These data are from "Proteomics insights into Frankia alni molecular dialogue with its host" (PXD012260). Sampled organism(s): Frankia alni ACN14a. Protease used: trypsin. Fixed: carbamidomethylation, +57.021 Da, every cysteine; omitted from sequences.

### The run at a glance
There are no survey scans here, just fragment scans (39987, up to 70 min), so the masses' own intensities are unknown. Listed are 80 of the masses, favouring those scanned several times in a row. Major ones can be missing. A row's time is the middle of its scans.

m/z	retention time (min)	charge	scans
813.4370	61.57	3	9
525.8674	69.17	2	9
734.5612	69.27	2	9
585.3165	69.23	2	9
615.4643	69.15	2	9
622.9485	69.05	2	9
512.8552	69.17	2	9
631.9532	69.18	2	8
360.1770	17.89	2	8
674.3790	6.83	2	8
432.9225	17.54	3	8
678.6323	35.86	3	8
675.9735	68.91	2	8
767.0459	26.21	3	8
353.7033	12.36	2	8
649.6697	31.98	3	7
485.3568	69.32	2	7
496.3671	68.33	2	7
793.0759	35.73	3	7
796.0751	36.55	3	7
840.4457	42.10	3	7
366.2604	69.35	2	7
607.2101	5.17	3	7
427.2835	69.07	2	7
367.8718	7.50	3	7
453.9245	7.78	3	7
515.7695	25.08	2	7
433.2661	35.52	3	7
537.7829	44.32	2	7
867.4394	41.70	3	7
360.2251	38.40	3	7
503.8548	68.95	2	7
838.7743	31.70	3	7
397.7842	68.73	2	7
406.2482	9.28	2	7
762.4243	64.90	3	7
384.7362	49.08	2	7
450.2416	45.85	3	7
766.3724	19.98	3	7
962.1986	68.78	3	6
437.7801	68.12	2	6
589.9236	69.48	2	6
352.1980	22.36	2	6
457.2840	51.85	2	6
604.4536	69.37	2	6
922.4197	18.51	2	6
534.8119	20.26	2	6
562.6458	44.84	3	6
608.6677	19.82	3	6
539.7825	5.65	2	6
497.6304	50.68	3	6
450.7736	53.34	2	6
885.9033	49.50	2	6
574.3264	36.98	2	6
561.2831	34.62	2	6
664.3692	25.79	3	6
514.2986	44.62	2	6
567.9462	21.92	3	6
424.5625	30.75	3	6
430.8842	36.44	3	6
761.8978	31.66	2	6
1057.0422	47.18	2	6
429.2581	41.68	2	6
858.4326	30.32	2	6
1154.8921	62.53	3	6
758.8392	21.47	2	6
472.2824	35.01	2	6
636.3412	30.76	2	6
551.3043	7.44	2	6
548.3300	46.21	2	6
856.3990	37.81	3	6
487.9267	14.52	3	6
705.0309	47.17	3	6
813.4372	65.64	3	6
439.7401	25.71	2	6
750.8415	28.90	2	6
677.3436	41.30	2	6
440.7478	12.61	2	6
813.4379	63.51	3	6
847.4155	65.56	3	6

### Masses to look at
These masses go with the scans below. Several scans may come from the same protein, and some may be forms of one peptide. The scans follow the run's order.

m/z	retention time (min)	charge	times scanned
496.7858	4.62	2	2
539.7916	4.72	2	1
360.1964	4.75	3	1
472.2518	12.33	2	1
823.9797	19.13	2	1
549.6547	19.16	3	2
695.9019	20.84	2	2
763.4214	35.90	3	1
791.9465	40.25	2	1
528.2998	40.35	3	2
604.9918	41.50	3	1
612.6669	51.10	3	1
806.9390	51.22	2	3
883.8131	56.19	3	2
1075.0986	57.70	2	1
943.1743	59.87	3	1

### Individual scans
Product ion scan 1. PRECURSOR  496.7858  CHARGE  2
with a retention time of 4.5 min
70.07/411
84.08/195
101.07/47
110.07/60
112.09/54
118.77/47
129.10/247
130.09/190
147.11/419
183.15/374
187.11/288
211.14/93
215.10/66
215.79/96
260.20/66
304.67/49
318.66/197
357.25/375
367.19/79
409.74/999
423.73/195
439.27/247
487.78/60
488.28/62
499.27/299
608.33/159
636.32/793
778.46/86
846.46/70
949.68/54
Interpretation: DVQRHPIK
Estimated confidence: almost certain
Interpreted peaks:
* 70.07 = immonium P
* 84.08 = immonium K-17
* 101.07 = immonium Q
* 110.07 = immonium H
* 112.09 = immonium R-17
* 129.10 = y1-18
* 130.09 = y1-17
* 147.11 = y1
* 183.15 = internal PI-28
* 187.11 = a2
* 211.14 = internal PI
* 215.10 = b2
* 260.20 = y2
* 318.66 = b5^2
* 357.25 = y3
* 367.19 = b6^2
* 423.73 = b7^2
* 439.27 = y7^2
* 487.78 = parent-18^2
* 488.28 = parent-17^2
* 499.27 = b4
* 608.33 = a5
* 636.32 = b5
* 778.46 = y6
* 846.46 = b7

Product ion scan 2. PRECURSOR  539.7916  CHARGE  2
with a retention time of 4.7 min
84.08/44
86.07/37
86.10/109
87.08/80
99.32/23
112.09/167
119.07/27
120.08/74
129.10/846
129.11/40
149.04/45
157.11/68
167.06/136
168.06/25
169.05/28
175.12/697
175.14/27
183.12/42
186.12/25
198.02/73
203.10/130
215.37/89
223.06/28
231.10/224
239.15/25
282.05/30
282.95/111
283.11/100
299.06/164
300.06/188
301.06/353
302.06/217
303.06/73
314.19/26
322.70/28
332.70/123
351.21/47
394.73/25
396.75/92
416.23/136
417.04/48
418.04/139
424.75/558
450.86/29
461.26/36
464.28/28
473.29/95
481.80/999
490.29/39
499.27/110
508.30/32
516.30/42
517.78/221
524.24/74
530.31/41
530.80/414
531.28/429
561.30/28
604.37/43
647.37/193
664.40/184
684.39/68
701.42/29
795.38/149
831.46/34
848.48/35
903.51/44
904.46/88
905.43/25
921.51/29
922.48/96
Interpretation: TEFGKGGARR
Estimated confidence: almost certain
Interpreted peaks:
* 84.08 = immonium K-17
* 112.09 = immonium R-17
* 120.08 = immonium F
* 129.11 = immonium R
* 157.11 = y1-18
* 175.12 = y1
* 203.10 = a2
* 231.10 = b2
* 322.70 = y6^2
* 351.21 = y7^2
* 416.23 = y8-17^2
* 424.75 = y8^2
* 499.27 = y5-17
* 516.30 = y5
* 531.28 = parent-17^2
* 684.39 = y7-17
* 701.42 = y7
* 831.46 = y8-17
* 848.48 = y8
* 904.46 = b9

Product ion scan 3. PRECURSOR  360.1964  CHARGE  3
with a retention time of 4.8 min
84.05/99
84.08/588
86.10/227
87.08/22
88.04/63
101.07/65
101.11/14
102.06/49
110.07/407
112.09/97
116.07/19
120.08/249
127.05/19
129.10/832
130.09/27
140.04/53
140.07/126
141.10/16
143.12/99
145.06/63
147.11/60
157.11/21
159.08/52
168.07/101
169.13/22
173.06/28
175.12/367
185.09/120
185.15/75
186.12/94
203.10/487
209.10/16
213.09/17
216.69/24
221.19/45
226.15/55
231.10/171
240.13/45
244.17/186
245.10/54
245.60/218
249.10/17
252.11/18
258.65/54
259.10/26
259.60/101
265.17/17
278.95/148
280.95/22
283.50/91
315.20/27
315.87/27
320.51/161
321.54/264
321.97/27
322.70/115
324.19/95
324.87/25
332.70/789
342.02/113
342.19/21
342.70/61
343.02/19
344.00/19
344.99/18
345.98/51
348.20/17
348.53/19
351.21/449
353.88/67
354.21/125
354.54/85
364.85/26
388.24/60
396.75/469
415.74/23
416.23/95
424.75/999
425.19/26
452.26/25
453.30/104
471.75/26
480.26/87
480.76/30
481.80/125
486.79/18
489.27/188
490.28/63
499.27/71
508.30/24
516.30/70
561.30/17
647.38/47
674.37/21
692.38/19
The same neutral mass as scan 2, in a different charge state and at about the same time. Recurring here: that scan's b2, y1, y5, y6^2, y7^2 and y8^2.
Interpretation: TEFGKGGARR
Estimated confidence: almost certain
Interpreted peaks:
* 84.05 = immonium E-18
* 84.08 = immonium K-17
* 101.11 = immonium K
* 102.06 = immonium E
* 112.09 = immonium R-17
* 120.08 = immonium F
* 157.11 = y1-18
* 175.12 = y1
* 203.10 = a2
* 213.09 = b2-18
* 231.10 = b2
* 258.65 = y5^2
* 283.50 = y8^3
* 322.70 = y6^2
* 342.19 = internal GGAR
* 342.70 = y7-17^2
* 351.21 = y7^2
* 416.23 = y8-17^2
* 424.75 = y8^2
* 480.26 = y9-18^2
* 489.27 = y9^2
* 499.27 = y5-17
* 516.30 = y5

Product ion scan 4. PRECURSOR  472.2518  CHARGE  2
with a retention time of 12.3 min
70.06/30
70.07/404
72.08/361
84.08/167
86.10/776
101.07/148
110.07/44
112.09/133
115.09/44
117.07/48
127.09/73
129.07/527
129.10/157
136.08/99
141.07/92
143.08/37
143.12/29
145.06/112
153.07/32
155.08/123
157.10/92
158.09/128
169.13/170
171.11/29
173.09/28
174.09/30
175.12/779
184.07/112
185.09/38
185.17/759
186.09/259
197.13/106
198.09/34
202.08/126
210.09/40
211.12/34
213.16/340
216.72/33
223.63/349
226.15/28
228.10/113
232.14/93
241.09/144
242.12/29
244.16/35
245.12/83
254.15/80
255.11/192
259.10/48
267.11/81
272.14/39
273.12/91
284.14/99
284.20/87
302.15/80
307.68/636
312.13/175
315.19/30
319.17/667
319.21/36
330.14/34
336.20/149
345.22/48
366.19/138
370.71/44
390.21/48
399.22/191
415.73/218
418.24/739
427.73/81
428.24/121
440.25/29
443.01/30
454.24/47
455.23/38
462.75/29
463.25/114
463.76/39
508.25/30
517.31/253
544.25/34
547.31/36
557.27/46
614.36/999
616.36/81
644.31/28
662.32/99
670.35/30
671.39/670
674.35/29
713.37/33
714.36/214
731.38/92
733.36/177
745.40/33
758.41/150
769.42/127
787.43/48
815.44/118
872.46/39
Interpretation: AGGSGPVVSGR
Estimated confidence: almost certain
Interpreted peaks:
* 70.07 = immonium P
* 72.08 = immonium V
* 101.07 = a2
* 112.09 = immonium R-17
* 117.07 = internal GS-28
* 127.09 = internal GP-28
* 129.07 = b2
* 145.06 = internal GS
* 155.08 = internal GP
* 158.09 = a3
* 169.13 = internal PV-28
* 175.12 = y1
* 184.07 = internal GGS-18
* 186.09 = b3
* 197.13 = internal PV
* 202.08 = internal GGS
* 232.14 = y2
* 245.12 = a4
* 254.15 = internal GPV
* 255.11 = b4-18
* 259.10 = internal GGSG
* 273.12 = b4
* 302.15 = y3-17
* 307.68 = y6^2
* 312.13 = b5-18
* 319.17 = y3
* 330.14 = b5
* 336.20 = y7^2
* 370.71 = y8-18^2
* 399.22 = y9-18^2
* 418.24 = y4
* 427.73 = y10-18^2
* 440.25 = internal PVVSG
* 508.25 = b7-18
* 517.31 = y5
* 614.36 = y6
* 671.39 = y7
* 758.41 = y8
* 815.44 = y9
* 872.46 = y10

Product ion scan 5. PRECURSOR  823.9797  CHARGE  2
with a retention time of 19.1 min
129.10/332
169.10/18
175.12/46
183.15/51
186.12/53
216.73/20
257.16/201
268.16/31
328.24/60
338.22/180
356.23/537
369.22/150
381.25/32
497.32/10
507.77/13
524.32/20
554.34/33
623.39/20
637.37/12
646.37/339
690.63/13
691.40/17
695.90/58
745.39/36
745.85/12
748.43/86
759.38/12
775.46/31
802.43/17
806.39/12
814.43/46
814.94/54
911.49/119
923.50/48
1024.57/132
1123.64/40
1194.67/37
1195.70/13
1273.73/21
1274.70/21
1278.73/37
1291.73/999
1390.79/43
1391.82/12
Interpretation: AGKVPAVLYGHGKPPR
Estimated confidence: almost certain
Interpreted peaks:
* 169.10 = internal PA
* 175.12 = y1
* 186.12 = internal GK
* 257.16 = b3
* 268.16 = internal VPA
* 328.24 = a4
* 338.22 = b4-18
* 356.23 = b4
* 369.22 = y3
* 381.25 = internal PAVL
* 497.32 = y4
* 524.32 = b6
* 554.34 = y5
* 623.39 = b7
* 646.37 = y12^2
* 691.40 = y6
* 695.90 = y13^2
* 748.43 = y7
* 911.49 = y8
* 1024.57 = y9
* 1123.64 = y10
* 1194.67 = y11
* 1274.70 = y12-17
* 1278.73 = b13
* 1291.73 = y12
* 1390.79 = y13

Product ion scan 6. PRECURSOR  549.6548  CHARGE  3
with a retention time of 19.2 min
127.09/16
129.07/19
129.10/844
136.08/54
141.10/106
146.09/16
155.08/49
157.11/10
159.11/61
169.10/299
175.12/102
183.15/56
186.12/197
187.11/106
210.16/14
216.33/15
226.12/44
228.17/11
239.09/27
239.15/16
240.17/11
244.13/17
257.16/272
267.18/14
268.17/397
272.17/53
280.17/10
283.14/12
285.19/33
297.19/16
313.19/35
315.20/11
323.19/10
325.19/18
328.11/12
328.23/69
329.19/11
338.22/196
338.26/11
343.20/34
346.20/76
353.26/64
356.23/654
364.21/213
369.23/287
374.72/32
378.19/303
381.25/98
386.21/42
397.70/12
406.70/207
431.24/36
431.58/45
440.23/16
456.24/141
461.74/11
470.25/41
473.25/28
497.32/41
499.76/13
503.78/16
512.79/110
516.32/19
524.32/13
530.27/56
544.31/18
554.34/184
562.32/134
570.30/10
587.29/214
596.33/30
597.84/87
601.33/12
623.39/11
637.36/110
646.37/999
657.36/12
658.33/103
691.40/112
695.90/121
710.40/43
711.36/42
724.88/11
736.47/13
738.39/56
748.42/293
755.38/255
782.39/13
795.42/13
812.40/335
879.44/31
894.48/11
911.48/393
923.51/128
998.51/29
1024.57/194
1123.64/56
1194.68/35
The same neutral mass as scan 5, in a different charge state and at about the same time. Shared peaks include scan 5's y6, y7, y8, y9, y10, y11, y12^2 and y13^2.
Interpretation: AGKVPAVLYGHGKPPR
Estimated confidence: almost certain
Interpreted peaks:
* 129.07 = b2
* 136.08 = immonium Y
* 141.10 = internal PA-28
* 157.11 = y1-18
* 169.10 = internal PA
* 175.12 = y1
* 186.12 = internal GK
* 228.17 = internal KV
* 239.15 = b3-18
* 257.16 = b3
* 268.17 = internal VPA
* 272.17 = y2
* 285.19 = internal GKV
* 323.19 = internal HGK
* 328.23 = a4
* 338.22 = b4-18
* 346.20 = y6^2
* 356.23 = b4
* 369.23 = y3
* 374.72 = y7^2
* 381.25 = internal PAVL
* 456.24 = y8^2
* 497.32 = y4
* 512.79 = y9^2
* 524.32 = b6
* 544.31 = internal PAVLY
* 554.34 = y5
* 562.32 = y10^2
* 597.84 = y11^2
* 601.33 = internal PAVLYG
* 623.39 = b7
* 646.37 = y12^2
* 691.40 = y6
* 695.90 = y13^2
* 736.47 = b8
* 748.42 = y7
* 911.48 = y8
* 1024.57 = y9
* 1123.64 = y10
* 1194.68 = y11
Probably co-isolated: PDDTAGAAAPADGGHGLR (3+), giving b3 328.11, y6 596.33, y8 782.39, y9 879.44

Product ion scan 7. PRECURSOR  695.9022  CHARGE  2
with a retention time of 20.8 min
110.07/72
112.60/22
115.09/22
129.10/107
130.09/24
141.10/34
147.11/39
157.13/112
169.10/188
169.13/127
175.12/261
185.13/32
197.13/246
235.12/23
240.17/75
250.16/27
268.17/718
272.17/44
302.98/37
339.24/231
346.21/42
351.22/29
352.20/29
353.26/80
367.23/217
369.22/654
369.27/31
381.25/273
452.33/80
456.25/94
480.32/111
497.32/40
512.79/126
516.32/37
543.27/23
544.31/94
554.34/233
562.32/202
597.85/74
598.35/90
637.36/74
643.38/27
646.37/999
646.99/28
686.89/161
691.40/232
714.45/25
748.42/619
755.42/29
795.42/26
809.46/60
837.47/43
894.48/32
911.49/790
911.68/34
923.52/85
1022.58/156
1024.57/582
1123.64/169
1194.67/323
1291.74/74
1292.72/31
Compared with scan 6, the neutral mass is about 256.15 Da lighter. The peaks in common include scan 6's y8^2, y9, y9^2, y10, y10^2, y11, y11^2 and y12^2. Shifted by that mass: that scan's b6 to 268.17 (b3 here), b7 to 367.23 (b4 here), b8 to 480.32 (b5 here).
Interpretation: VPAVLYGHGKPPR
Estimated confidence: almost certain
Interpreted peaks:
* 110.07 = immonium H
* 141.10 = internal PA-28
* 169.10 = internal PA
* 169.13 = a2
* 175.12 = y1
* 197.13 = b2
* 240.17 = a3
* 250.16 = b3-18
* 268.17 = b3
* 272.17 = y2
* 339.24 = a4
* 346.21 = y6^2
* 351.22 = y3-18
* 352.20 = y3-17
* 367.23 = b4
* 369.22 = y3
* 381.25 = internal PAVL
* 452.33 = a5
* 456.25 = y8^2
* 480.32 = b5
* 497.32 = y4
* 512.79 = y9^2
* 544.31 = internal PAVLY
* 554.34 = y5
* 562.32 = y10^2
* 597.85 = y11^2
* 598.35 = y11^2 M+1
* 643.38 = b6
* 646.37 = y12^2
* 686.89 = parent-18^2
* 691.40 = y6
* 748.42 = y7
* 837.47 = b8
* 894.48 = b9
* 911.49 = y8
* 1022.58 = b10
* 1024.57 = y9
* 1123.64 = y10
* 1194.67 = y11
* 1291.74 = y12

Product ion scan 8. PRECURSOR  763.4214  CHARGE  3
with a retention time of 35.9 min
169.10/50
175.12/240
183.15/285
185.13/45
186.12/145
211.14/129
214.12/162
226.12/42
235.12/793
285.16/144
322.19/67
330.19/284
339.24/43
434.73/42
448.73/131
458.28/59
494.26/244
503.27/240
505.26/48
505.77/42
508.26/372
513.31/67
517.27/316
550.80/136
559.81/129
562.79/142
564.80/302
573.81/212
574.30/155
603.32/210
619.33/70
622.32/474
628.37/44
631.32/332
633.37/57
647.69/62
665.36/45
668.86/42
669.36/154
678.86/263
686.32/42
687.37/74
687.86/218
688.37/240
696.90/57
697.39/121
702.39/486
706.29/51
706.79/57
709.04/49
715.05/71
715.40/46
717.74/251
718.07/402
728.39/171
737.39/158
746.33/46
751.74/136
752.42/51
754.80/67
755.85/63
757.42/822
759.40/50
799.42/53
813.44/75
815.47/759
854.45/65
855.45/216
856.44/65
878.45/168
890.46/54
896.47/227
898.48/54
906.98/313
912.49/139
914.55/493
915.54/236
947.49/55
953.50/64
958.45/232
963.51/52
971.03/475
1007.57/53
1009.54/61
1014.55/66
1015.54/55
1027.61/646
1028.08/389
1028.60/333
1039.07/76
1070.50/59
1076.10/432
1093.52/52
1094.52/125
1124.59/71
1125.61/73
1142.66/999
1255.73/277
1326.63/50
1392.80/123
Interpretation: HPIKGSFEHIDLVLVNRGEK
Estimated confidence: almost certain
Interpreted peaks:
* 183.15 = internal PI-28
* 186.12 = internal KG
* 211.14 = internal PI
* 214.12 = internal VN
* 235.12 = b2
* 330.19 = b3-18
* 339.24 = internal PIK
* 448.73 = b8^2
* 458.28 = b4-18
* 508.26 = b9-18^2
* 517.27 = b9^2
* 564.80 = b10-18^2
* 573.81 = b10^2
* 603.32 = y5
* 622.32 = b11-18^2
* 628.37 = y11^2
* 631.32 = b11^2
* 647.69 = y17^3
* 678.86 = b12-18^2
* 687.86 = b12^2
* 696.90 = y12^2
* 702.39 = y6
* 717.74 = y19^3
* 718.07 = y19^3 M+1
* 728.39 = b13-18^2
* 737.39 = b13^2
* 752.42 = y13-18^2
* 757.42 = parent-18^3
* 815.47 = y7
* 878.45 = b8-18
* 896.47 = b8
* 898.48 = y16-17^2
* 906.98 = y16^2
* 914.55 = y8
* 971.03 = y17^2
* 1027.61 = y9
* 1076.10 = y19^2
* 1125.61 = y10-17
* 1142.66 = y10
* 1255.73 = y11
* 1392.80 = y12

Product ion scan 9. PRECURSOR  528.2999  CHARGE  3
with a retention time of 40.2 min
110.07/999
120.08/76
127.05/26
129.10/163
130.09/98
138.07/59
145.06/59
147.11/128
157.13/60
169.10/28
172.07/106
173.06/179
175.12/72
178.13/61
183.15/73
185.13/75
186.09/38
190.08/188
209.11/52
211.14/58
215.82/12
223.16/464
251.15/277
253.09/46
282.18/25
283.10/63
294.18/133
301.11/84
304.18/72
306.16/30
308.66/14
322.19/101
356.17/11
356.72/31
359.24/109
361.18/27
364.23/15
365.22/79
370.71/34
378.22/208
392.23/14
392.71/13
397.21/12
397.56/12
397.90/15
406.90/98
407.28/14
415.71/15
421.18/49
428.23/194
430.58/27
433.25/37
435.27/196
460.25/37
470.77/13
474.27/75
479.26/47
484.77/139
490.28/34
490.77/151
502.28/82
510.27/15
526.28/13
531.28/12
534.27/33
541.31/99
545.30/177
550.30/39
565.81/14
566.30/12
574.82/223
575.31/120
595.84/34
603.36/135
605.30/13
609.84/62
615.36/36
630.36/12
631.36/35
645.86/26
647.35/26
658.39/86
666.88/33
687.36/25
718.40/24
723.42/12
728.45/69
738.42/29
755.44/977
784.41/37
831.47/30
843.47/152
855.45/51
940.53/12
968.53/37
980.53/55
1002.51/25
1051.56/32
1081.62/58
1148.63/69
Interpretation: HIALPAHDLLHAFK
Estimated confidence: almost certain
Interpreted peaks:
* 110.07 = immonium H
* 120.08 = immonium F
* 129.10 = y1-18
* 130.09 = y1-17
* 147.11 = y1
* 157.13 = internal IA-28
* 169.10 = internal PA
* 183.15 = internal LP-28
* 185.13 = internal IA
* 209.11 = internal AH
* 211.14 = internal LP
* 223.16 = a2
* 251.15 = b2
* 253.09 = internal HD
* 282.18 = internal ALP
* 294.18 = y2
* 304.18 = b3-18
* 306.16 = internal PAH
* 322.19 = b3
* 356.17 = internal HAF
* 364.23 = internal LLH
* 365.22 = y3
* 370.71 = b7^2
* 421.18 = internal PAHD
* 428.23 = b8^2
* 435.27 = b4
* 479.26 = internal HDLL
* 484.77 = b9^2
* 490.77 = y8^2
* 502.28 = y4
* 526.28 = y9^2
* 534.27 = internal PAHDL
* 541.31 = b10^2
* 565.81 = y10-18^2
* 566.30 = y10-17^2
* 574.82 = y10^2
* 603.36 = b6
* 609.84 = b11^2
* 615.36 = y5
* 631.36 = y11^2
* 647.35 = internal PAHDLL
* 666.88 = y12^2
* 723.42 = y13^2
* 728.45 = y6
* 843.47 = y7
* 855.45 = b8
* 968.53 = b9
* 980.53 = y8
* 1051.56 = y9
* 1081.62 = b10
* 1148.63 = y10
Probably co-isolated: DGQPLADALR (2+), giving b2 173.06, y1 175.12, b3 301.11, y3 359.24, y4 474.27, y5 545.30, y6 658.39, y7 755.44

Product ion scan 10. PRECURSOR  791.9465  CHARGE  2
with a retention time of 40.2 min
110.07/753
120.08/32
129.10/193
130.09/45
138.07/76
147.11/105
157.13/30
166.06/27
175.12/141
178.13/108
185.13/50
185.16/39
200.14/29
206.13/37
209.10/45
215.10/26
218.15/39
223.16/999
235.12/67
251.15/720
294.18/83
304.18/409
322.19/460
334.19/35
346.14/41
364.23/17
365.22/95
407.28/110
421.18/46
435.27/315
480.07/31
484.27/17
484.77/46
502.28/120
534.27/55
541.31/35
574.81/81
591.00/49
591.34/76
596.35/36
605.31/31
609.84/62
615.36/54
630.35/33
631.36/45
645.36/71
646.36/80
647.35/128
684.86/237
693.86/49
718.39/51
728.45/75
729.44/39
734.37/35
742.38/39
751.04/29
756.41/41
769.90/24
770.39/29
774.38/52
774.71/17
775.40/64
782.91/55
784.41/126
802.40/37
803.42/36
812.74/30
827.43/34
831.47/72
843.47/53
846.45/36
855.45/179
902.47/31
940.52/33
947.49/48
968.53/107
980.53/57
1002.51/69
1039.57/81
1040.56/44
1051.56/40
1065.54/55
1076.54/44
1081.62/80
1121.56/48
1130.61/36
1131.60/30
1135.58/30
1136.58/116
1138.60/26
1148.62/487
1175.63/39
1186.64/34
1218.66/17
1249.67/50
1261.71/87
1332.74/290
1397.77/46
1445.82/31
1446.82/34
The same neutral mass as scan 9, in a different charge state and at about the same time. Recurring here: that scan's y5, y6, y7, y8, y9, y10, y10^2 and y11^2.
Interpretation: HIALPAHDLLHAFK
Estimated confidence: almost certain
Interpreted peaks:
* 110.07 = immonium H
* 120.08 = immonium F
* 129.10 = y1-18
* 130.09 = y1-17
* 147.11 = y1
* 157.13 = internal IA-28
* 185.13 = internal IA
* 209.10 = internal AH
* 223.16 = a2
* 251.15 = b2
* 294.18 = y2
* 304.18 = b3-18
* 322.19 = b3
* 364.23 = internal LLH
* 365.22 = y3
* 407.28 = a4
* 435.27 = b4
* 484.27 = y4-18
* 484.77 = b9^2
* 502.28 = y4
* 534.27 = internal PAHDL
* 541.31 = b10^2
* 574.81 = y10^2
* 609.84 = b11^2
* 615.36 = y5
* 631.36 = y11^2
* 645.36 = b12^2
* 647.35 = internal PAHDLL
* 728.45 = y6
* 843.47 = y7
* 855.45 = b8
* 968.53 = b9
* 980.53 = y8
* 1051.56 = y9
* 1081.62 = b10
* 1130.61 = y10-18
* 1131.60 = y10-17
* 1148.62 = y10
* 1218.66 = b11
* 1261.71 = y11
* 1332.74 = y12
* 1445.82 = y13
* 1446.82 = y13 M+1

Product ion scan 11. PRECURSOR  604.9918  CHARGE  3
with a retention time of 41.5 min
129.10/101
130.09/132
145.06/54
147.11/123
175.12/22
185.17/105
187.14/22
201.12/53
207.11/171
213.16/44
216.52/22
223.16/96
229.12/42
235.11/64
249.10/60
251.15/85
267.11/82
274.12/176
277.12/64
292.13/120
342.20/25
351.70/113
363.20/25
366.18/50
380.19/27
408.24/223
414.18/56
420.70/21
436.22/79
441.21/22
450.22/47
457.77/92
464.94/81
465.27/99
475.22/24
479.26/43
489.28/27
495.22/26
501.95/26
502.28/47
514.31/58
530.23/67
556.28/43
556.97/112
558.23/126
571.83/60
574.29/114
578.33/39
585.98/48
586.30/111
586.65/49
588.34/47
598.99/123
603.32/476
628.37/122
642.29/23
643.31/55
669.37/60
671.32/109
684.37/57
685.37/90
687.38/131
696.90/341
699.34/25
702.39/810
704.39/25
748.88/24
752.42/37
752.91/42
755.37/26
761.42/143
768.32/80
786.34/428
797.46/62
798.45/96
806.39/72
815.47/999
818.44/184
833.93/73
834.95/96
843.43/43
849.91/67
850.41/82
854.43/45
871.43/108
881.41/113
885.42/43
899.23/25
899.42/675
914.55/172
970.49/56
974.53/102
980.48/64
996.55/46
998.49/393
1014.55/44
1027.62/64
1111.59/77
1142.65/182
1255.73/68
Against scan 8, the neutral mass is about 475.29 Da lighter. Shared peaks include that scan's y6, y7, y8, y9, y10, y11, y11^2 and y12^2. Moved by the same mass, divided by the ion's charge: scan 8's b12^2 to 450.22 (b8^2 here).
Interpretation: GSFEHIDLVLVNRGEK
Estimated confidence: almost certain
Interpreted peaks:
* 129.10 = y1-18
* 130.09 = y1-17
* 145.06 = b2
* 147.11 = y1
* 185.17 = internal LV-28
* 201.12 = internal ID-28
* 207.11 = internal SF-28
* 213.16 = internal LV
* 223.16 = internal HI-28
* 229.12 = internal ID
* 235.11 = internal SF
* 249.10 = internal EH-18
* 251.15 = internal HI
* 267.11 = internal EH
* 274.12 = b3-18
* 277.12 = internal FE
* 292.13 = b3
* 342.20 = internal IDL
* 351.70 = y6^2
* 366.18 = internal HID
* 380.19 = internal EHI
* 408.24 = y7^2
* 414.18 = internal FEH
* 441.21 = b8-18^2
* 450.22 = b8^2
* 457.77 = y8^2
* 479.26 = internal HIDL
* 489.28 = y4
* 495.22 = internal EHID
* 514.31 = y9^2
* 530.23 = a5
* 556.97 = y14^3
* 558.23 = b5
* 571.83 = y10^2
* 585.98 = y15^3
* 598.99 = parent-18^3
* 603.32 = y5
* 628.37 = y11^2
* 671.32 = b6
* 684.37 = y6-18
* 685.37 = y6-17
* 696.90 = y12^2
* 702.39 = y6
* 752.42 = y13-18^2
* 752.91 = y13-17^2
* 761.42 = y13^2
* 768.32 = b7-18
* 786.34 = b7
* 797.46 = y7-18
* 798.45 = y7-17
* 815.47 = y7
* 833.93 = b15^2
* 834.95 = y14^2
* 871.43 = a8
* 881.41 = b8-18
* 899.42 = b8
* 914.55 = y8
* 970.49 = a9
* 980.48 = b9-18
* 998.49 = b9
* 1027.62 = y9
* 1111.59 = b10
* 1142.65 = y10
* 1255.73 = y11

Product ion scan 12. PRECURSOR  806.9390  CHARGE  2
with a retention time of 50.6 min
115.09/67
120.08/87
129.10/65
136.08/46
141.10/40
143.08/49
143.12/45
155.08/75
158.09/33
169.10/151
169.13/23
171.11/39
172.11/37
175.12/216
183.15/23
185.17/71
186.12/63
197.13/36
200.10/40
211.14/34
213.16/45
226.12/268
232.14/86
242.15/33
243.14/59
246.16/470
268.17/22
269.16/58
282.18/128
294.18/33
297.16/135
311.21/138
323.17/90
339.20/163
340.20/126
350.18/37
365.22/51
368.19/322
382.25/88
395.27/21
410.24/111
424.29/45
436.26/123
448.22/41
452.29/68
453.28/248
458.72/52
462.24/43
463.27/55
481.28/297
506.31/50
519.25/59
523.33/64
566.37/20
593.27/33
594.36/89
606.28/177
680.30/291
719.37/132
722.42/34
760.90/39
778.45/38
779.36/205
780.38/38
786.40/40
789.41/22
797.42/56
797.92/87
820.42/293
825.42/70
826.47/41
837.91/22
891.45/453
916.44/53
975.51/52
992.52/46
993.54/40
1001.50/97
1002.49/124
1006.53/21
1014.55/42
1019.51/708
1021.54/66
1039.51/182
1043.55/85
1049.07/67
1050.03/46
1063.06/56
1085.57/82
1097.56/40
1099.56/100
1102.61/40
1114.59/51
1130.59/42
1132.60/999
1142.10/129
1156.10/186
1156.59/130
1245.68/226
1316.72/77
Interpretation: AAGPAIIQATLSASDAR
Estimated confidence: almost certain
Interpreted peaks:
* 115.09 = a2
* 141.10 = internal PA-28
* 143.08 = b2
* 155.08 = internal GP
* 158.09 = y1-17
* 169.10 = internal PA
* 172.11 = a3
* 175.12 = y1
* 200.10 = b3
* 226.12 = internal AGP
* 242.15 = internal IQ
* 246.16 = y2
* 269.16 = a4
* 282.18 = internal PAI
* 297.16 = b4
* 339.20 = internal GPAI
* 340.20 = a5
* 350.18 = b5-18
* 368.19 = b5
* 395.27 = internal PAII
* 448.22 = y4
* 453.28 = a6
* 463.27 = b6-18
* 481.28 = b6
* 519.25 = y5
* 566.37 = a7
* 594.36 = b7
* 606.28 = y6
* 719.37 = y7
* 722.42 = b8
* 820.42 = y8
* 891.45 = y9
* 1001.50 = y10-18
* 1002.49 = y10-17
* 1019.51 = y10
* 1114.59 = y11-18
* 1132.60 = y11
* 1245.68 = y12
* 1316.72 = y13

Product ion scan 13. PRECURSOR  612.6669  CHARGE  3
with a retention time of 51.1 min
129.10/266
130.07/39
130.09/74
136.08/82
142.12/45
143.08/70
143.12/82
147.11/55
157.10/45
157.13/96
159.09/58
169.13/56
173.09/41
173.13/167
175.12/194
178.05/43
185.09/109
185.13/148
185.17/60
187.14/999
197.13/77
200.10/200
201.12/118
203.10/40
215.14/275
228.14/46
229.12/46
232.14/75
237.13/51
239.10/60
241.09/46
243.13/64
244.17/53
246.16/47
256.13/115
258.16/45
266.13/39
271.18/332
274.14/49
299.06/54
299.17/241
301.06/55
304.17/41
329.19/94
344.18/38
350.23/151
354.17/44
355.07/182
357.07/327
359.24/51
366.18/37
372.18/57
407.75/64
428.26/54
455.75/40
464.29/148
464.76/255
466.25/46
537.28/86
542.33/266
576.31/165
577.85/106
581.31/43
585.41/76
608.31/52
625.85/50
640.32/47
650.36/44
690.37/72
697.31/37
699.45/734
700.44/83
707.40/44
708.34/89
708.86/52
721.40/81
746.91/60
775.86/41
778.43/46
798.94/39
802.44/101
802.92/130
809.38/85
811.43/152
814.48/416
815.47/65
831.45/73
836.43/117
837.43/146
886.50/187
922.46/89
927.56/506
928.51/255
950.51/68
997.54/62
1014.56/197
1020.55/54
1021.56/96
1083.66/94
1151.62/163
Interpretation: TIEIEVHQADDLLIAR
Estimated confidence: almost certain
Interpreted peaks:
* 175.12 = y1
* 187.14 = a2
* 197.13 = b2-18
* 215.14 = b2
* 246.16 = y2
* 344.18 = b3
* 354.17 = internal EIE-18
* 359.24 = y3
* 366.18 = internal EVH
* 372.18 = internal EIE
* 576.31 = y10^2
* 585.41 = y5
* 625.85 = y11^2
* 690.37 = y12^2
* 700.44 = y6
* 746.91 = y13^2
* 802.44 = y14-18^2
* 802.92 = y14-17^2
* 811.43 = y14^2
* 815.47 = y7
* 831.45 = b15^2
* 886.50 = y8
* 950.51 = b8
* 997.54 = y9-17
* 1014.56 = y9
* 1151.62 = y10
Probably co-isolated: TTAIDAISGFAR (2+), giving b2 203.10, b3 274.14, y5 537.28, y6 650.36, y7 721.40, y8 836.43, y10 1020.55

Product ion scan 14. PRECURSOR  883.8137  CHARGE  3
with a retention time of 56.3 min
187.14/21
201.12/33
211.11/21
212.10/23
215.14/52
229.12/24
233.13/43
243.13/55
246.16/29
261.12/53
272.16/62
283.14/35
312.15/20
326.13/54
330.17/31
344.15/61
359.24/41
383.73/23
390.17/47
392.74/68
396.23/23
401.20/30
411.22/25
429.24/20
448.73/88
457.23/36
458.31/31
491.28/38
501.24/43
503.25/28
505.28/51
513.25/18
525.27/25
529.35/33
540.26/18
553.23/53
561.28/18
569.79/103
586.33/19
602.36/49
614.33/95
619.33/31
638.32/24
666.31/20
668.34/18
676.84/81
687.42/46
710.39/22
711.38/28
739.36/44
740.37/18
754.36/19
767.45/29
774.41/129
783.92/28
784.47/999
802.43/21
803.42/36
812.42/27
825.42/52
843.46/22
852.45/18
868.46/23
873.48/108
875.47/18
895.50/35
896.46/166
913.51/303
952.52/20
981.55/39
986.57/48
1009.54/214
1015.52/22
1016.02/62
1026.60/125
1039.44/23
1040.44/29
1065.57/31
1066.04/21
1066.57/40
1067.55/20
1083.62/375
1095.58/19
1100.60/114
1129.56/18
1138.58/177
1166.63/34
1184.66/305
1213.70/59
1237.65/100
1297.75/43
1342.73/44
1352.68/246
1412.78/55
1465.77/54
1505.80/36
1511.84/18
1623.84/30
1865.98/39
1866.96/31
Interpretation: ADASRLPNAIEVDITGLEPGTAVLAR
Estimated confidence: almost certain
Interpreted peaks:
* 187.14 = internal IT-28
* 201.12 = internal EV-28
* 211.11 = internal EV-18
* 212.10 = internal PN
* 215.14 = internal IT
* 229.12 = internal EV
* 243.13 = internal IE
* 246.16 = y2
* 272.16 = internal ITG
* 283.14 = internal PNA
* 312.15 = internal DIT-18
* 326.13 = internal EVD-18
* 330.17 = internal DIT
* 344.15 = internal EVD
* 359.24 = y3
* 383.73 = y8-18^2
* 392.74 = y8^2
* 396.23 = internal LPNA
* 401.20 = internal TGLE
* 429.24 = internal VDIT
* 448.73 = b9^2
* 457.23 = internal IEVD
* 458.31 = y4
* 501.24 = b5
* 505.28 = b10^2
* 525.27 = internal PNAIE
* 529.35 = y5
* 561.28 = b11-17^2
* 569.79 = b11^2
* 586.33 = a6
* 614.33 = b6
* 619.33 = b12^2
* 676.84 = b13^2
* 687.42 = y7
* 711.38 = b7
* 767.45 = y8-17
* 784.47 = y8
* 803.42 = b16-18^2
* 812.42 = b16^2
* 825.42 = b8
* 895.50 = y9-18
* 896.46 = b9
* 913.51 = y9
* 981.55 = a10
* 1009.54 = b10
* 1026.60 = y10
* 1083.62 = y11
* 1138.58 = b11
* 1184.66 = y12
* 1237.65 = b12
* 1297.75 = y13
* 1352.68 = b13
* 1412.78 = y14
* 1465.77 = b14
* 1511.84 = y15
* 1623.84 = b16

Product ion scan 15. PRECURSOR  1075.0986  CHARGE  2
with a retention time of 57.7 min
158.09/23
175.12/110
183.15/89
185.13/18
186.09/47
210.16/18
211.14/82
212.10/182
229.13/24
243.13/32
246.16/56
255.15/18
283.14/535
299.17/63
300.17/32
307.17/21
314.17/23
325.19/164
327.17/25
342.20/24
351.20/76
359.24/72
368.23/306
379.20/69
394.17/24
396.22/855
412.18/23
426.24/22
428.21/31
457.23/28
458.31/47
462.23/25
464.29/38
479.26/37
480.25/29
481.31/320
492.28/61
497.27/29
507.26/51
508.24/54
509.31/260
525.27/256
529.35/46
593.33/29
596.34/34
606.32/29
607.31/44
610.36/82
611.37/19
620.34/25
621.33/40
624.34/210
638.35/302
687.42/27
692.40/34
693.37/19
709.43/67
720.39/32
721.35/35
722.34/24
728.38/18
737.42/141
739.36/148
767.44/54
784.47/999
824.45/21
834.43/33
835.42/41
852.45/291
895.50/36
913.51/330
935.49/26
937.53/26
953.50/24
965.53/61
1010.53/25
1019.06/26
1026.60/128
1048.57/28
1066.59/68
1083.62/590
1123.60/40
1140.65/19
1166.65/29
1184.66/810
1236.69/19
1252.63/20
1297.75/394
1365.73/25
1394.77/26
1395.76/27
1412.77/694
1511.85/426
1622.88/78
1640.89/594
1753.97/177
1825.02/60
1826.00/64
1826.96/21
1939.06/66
Against scan 14, the neutral mass is about 500.24 Da lighter. Shared peaks include that scan's y8, y9, y10, y11, y12, y13, y14 and y15. Shifted by that mass: that scan's b7 to 211.14 (b2 here), b8 to 325.19 (b3 here), b9 to 396.22 (b4 here), b10 to 509.31 (b5 here), b11 to 638.35 (b6 here).
Interpretation: LPNAIEVDITGLEPGTAVLAR
Estimated confidence: almost certain
Interpreted peaks:
* 158.09 = y1-17
* 175.12 = y1
* 183.15 = a2
* 185.13 = internal AI
* 186.09 = internal NA
* 211.14 = b2
* 212.10 = internal PN
* 229.13 = y2-17
* 243.13 = internal IE
* 246.16 = y2
* 283.14 = internal PNA
* 299.17 = internal NAI
* 307.17 = b3-18
* 314.17 = internal AIE
* 325.19 = b3
* 327.17 = internal PGTA
* 342.20 = internal IEV
* 359.24 = y3
* 368.23 = a4
* 379.20 = b4-17
* 396.22 = b4
* 426.24 = internal PGTAV
* 428.21 = internal NAIE
* 457.23 = internal IEVD
* 458.31 = y4
* 481.31 = a5
* 492.28 = b5-17
* 509.31 = b5
* 525.27 = internal PNAIE
* 529.35 = y5
* 610.36 = a6
* 620.34 = b6-18
* 621.33 = b6-17
* 624.34 = internal PNAIEV
* 638.35 = b6
* 687.42 = y7
* 709.43 = a7
* 720.39 = b7-17
* 737.42 = b7
* 767.44 = y8-17
* 784.47 = y8
* 824.45 = a8
* 834.43 = b8-18
* 835.42 = b8-17
* 852.45 = b8
* 895.50 = y9-18
* 913.51 = y9
* 937.53 = a9
* 965.53 = b9
* 1026.60 = y10
* 1048.57 = b10-18
* 1066.59 = b10
* 1083.62 = y11
* 1123.60 = b11
* 1166.65 = y12-18
* 1184.66 = y12
* 1236.69 = b12
* 1297.75 = y13
* 1365.73 = b13
* 1394.77 = y14-18
* 1395.76 = y14-17
* 1412.77 = y14
* 1511.85 = y15
* 1622.88 = y16-18
* 1640.89 = y16
* 1753.97 = y17
* 1825.02 = y18
* 1939.06 = y19

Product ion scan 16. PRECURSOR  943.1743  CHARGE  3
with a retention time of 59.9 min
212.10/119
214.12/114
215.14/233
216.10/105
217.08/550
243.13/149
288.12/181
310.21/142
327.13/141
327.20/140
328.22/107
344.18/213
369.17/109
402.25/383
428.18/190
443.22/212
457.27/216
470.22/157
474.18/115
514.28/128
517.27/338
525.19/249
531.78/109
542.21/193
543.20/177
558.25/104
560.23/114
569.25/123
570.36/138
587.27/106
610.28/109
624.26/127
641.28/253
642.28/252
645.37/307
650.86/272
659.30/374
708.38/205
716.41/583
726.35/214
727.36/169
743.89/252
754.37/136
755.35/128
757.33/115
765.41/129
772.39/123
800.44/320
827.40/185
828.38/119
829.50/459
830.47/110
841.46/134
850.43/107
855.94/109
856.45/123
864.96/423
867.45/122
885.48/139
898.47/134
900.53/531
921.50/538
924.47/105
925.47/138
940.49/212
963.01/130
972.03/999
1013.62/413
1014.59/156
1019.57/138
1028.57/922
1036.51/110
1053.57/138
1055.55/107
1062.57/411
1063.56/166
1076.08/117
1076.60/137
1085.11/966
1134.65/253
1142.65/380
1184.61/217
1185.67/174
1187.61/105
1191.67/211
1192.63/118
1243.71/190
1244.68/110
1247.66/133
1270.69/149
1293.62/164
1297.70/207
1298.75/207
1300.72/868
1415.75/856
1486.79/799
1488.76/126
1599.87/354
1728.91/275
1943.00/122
Interpretation: TDAGTNVLLTLELADGTELALAKDVQR
Estimated confidence: almost certain
Interpreted peaks:
* 214.12 = internal NV
* 215.14 = internal LT
* 217.08 = b2
* 243.13 = internal LE
* 288.12 = b3
* 327.13 = b4-18
* 327.20 = internal NVL
* 402.25 = y3
* 428.18 = b5-18
* 517.27 = y4
* 542.21 = b6-18
* 543.20 = b6-17
* 560.23 = b6
* 642.28 = b7-17
* 645.37 = y5
* 650.86 = y12^2
* 659.30 = b7
* 708.38 = y13^2
* 716.41 = y6
* 743.89 = y14^2
* 754.37 = b8-18
* 755.35 = b8-17
* 772.39 = b8
* 800.44 = y15^2
* 829.50 = y7
* 856.45 = y16-17^2
* 864.96 = y16^2
* 867.45 = b9-18
* 900.53 = y8
* 921.50 = y17^2
* 963.01 = y18-18^2
* 972.03 = y18^2
* 1013.62 = y9
* 1019.57 = y19-18^2
* 1028.57 = y19^2
* 1076.60 = y20-17^2
* 1085.11 = y20^2
* 1134.65 = y21^2
* 1142.65 = y10
* 1191.67 = y22^2
* 1243.71 = y11
* 1270.69 = y24^2
* 1297.70 = y25-17^2
* 1300.72 = y12
* 1415.75 = y13
* 1486.79 = y14
* 1599.87 = y15
* 1728.91 = y16

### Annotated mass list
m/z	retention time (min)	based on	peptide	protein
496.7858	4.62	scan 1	DVQRHPIK	rplY
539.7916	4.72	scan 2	TEFGKGGARR	rplY
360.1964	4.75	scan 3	TEFGKGGARR	rplY
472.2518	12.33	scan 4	AGGSGPVVSGR	DUF2889 domain-containing protein (Q0RM13)
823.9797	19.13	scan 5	AGKVPAVLYGHGKPPR	rplY
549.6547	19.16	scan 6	AGKVPAVLYGHGKPPR	rplY
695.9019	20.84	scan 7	VPAVLYGHGKPPR	rplY
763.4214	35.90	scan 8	HPIKGSFEHIDLVLVNRGEK	rplY
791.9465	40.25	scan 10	HIALPAHDLLHAFK	rplY
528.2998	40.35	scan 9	HIALPAHDLLHAFK	rplY
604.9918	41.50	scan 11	GSFEHIDLVLVNRGEK	rplY
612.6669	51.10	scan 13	TIEIEVHQADDLLIAR	DUF2889 domain-containing protein (Q0RM13)
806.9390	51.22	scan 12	AAGPAIIQATLSASDAR	DUF2889 domain-containing protein (Q0RM13)
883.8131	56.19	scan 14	ADASRLPNAIEVDITGLEPGTAVLAR	rplY
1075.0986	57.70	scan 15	LPNAIEVDITGLEPGTAVLAR	rplY
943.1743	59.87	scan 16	TDAGTNVLLTLELADGTELALAKDVQR	rplY

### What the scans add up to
- Scans 1, 2, 3, 5, 6, 7, 8, 9, 10, 11, 14, 15 and 16: 10 peptides of Large ribosomal subunit protein bL25 (rplY, Q0RCD5). These scans cover residues 24-33, 37-113 and 143-168 of its 219 residues.
- Scans 4, 12 and 13: 3 peptides of DUF2889 domain-containing protein (FRAAL2795, Q0RM13). These scans cover residues 5-20, 111-127 and 177-187 of its 231 residues.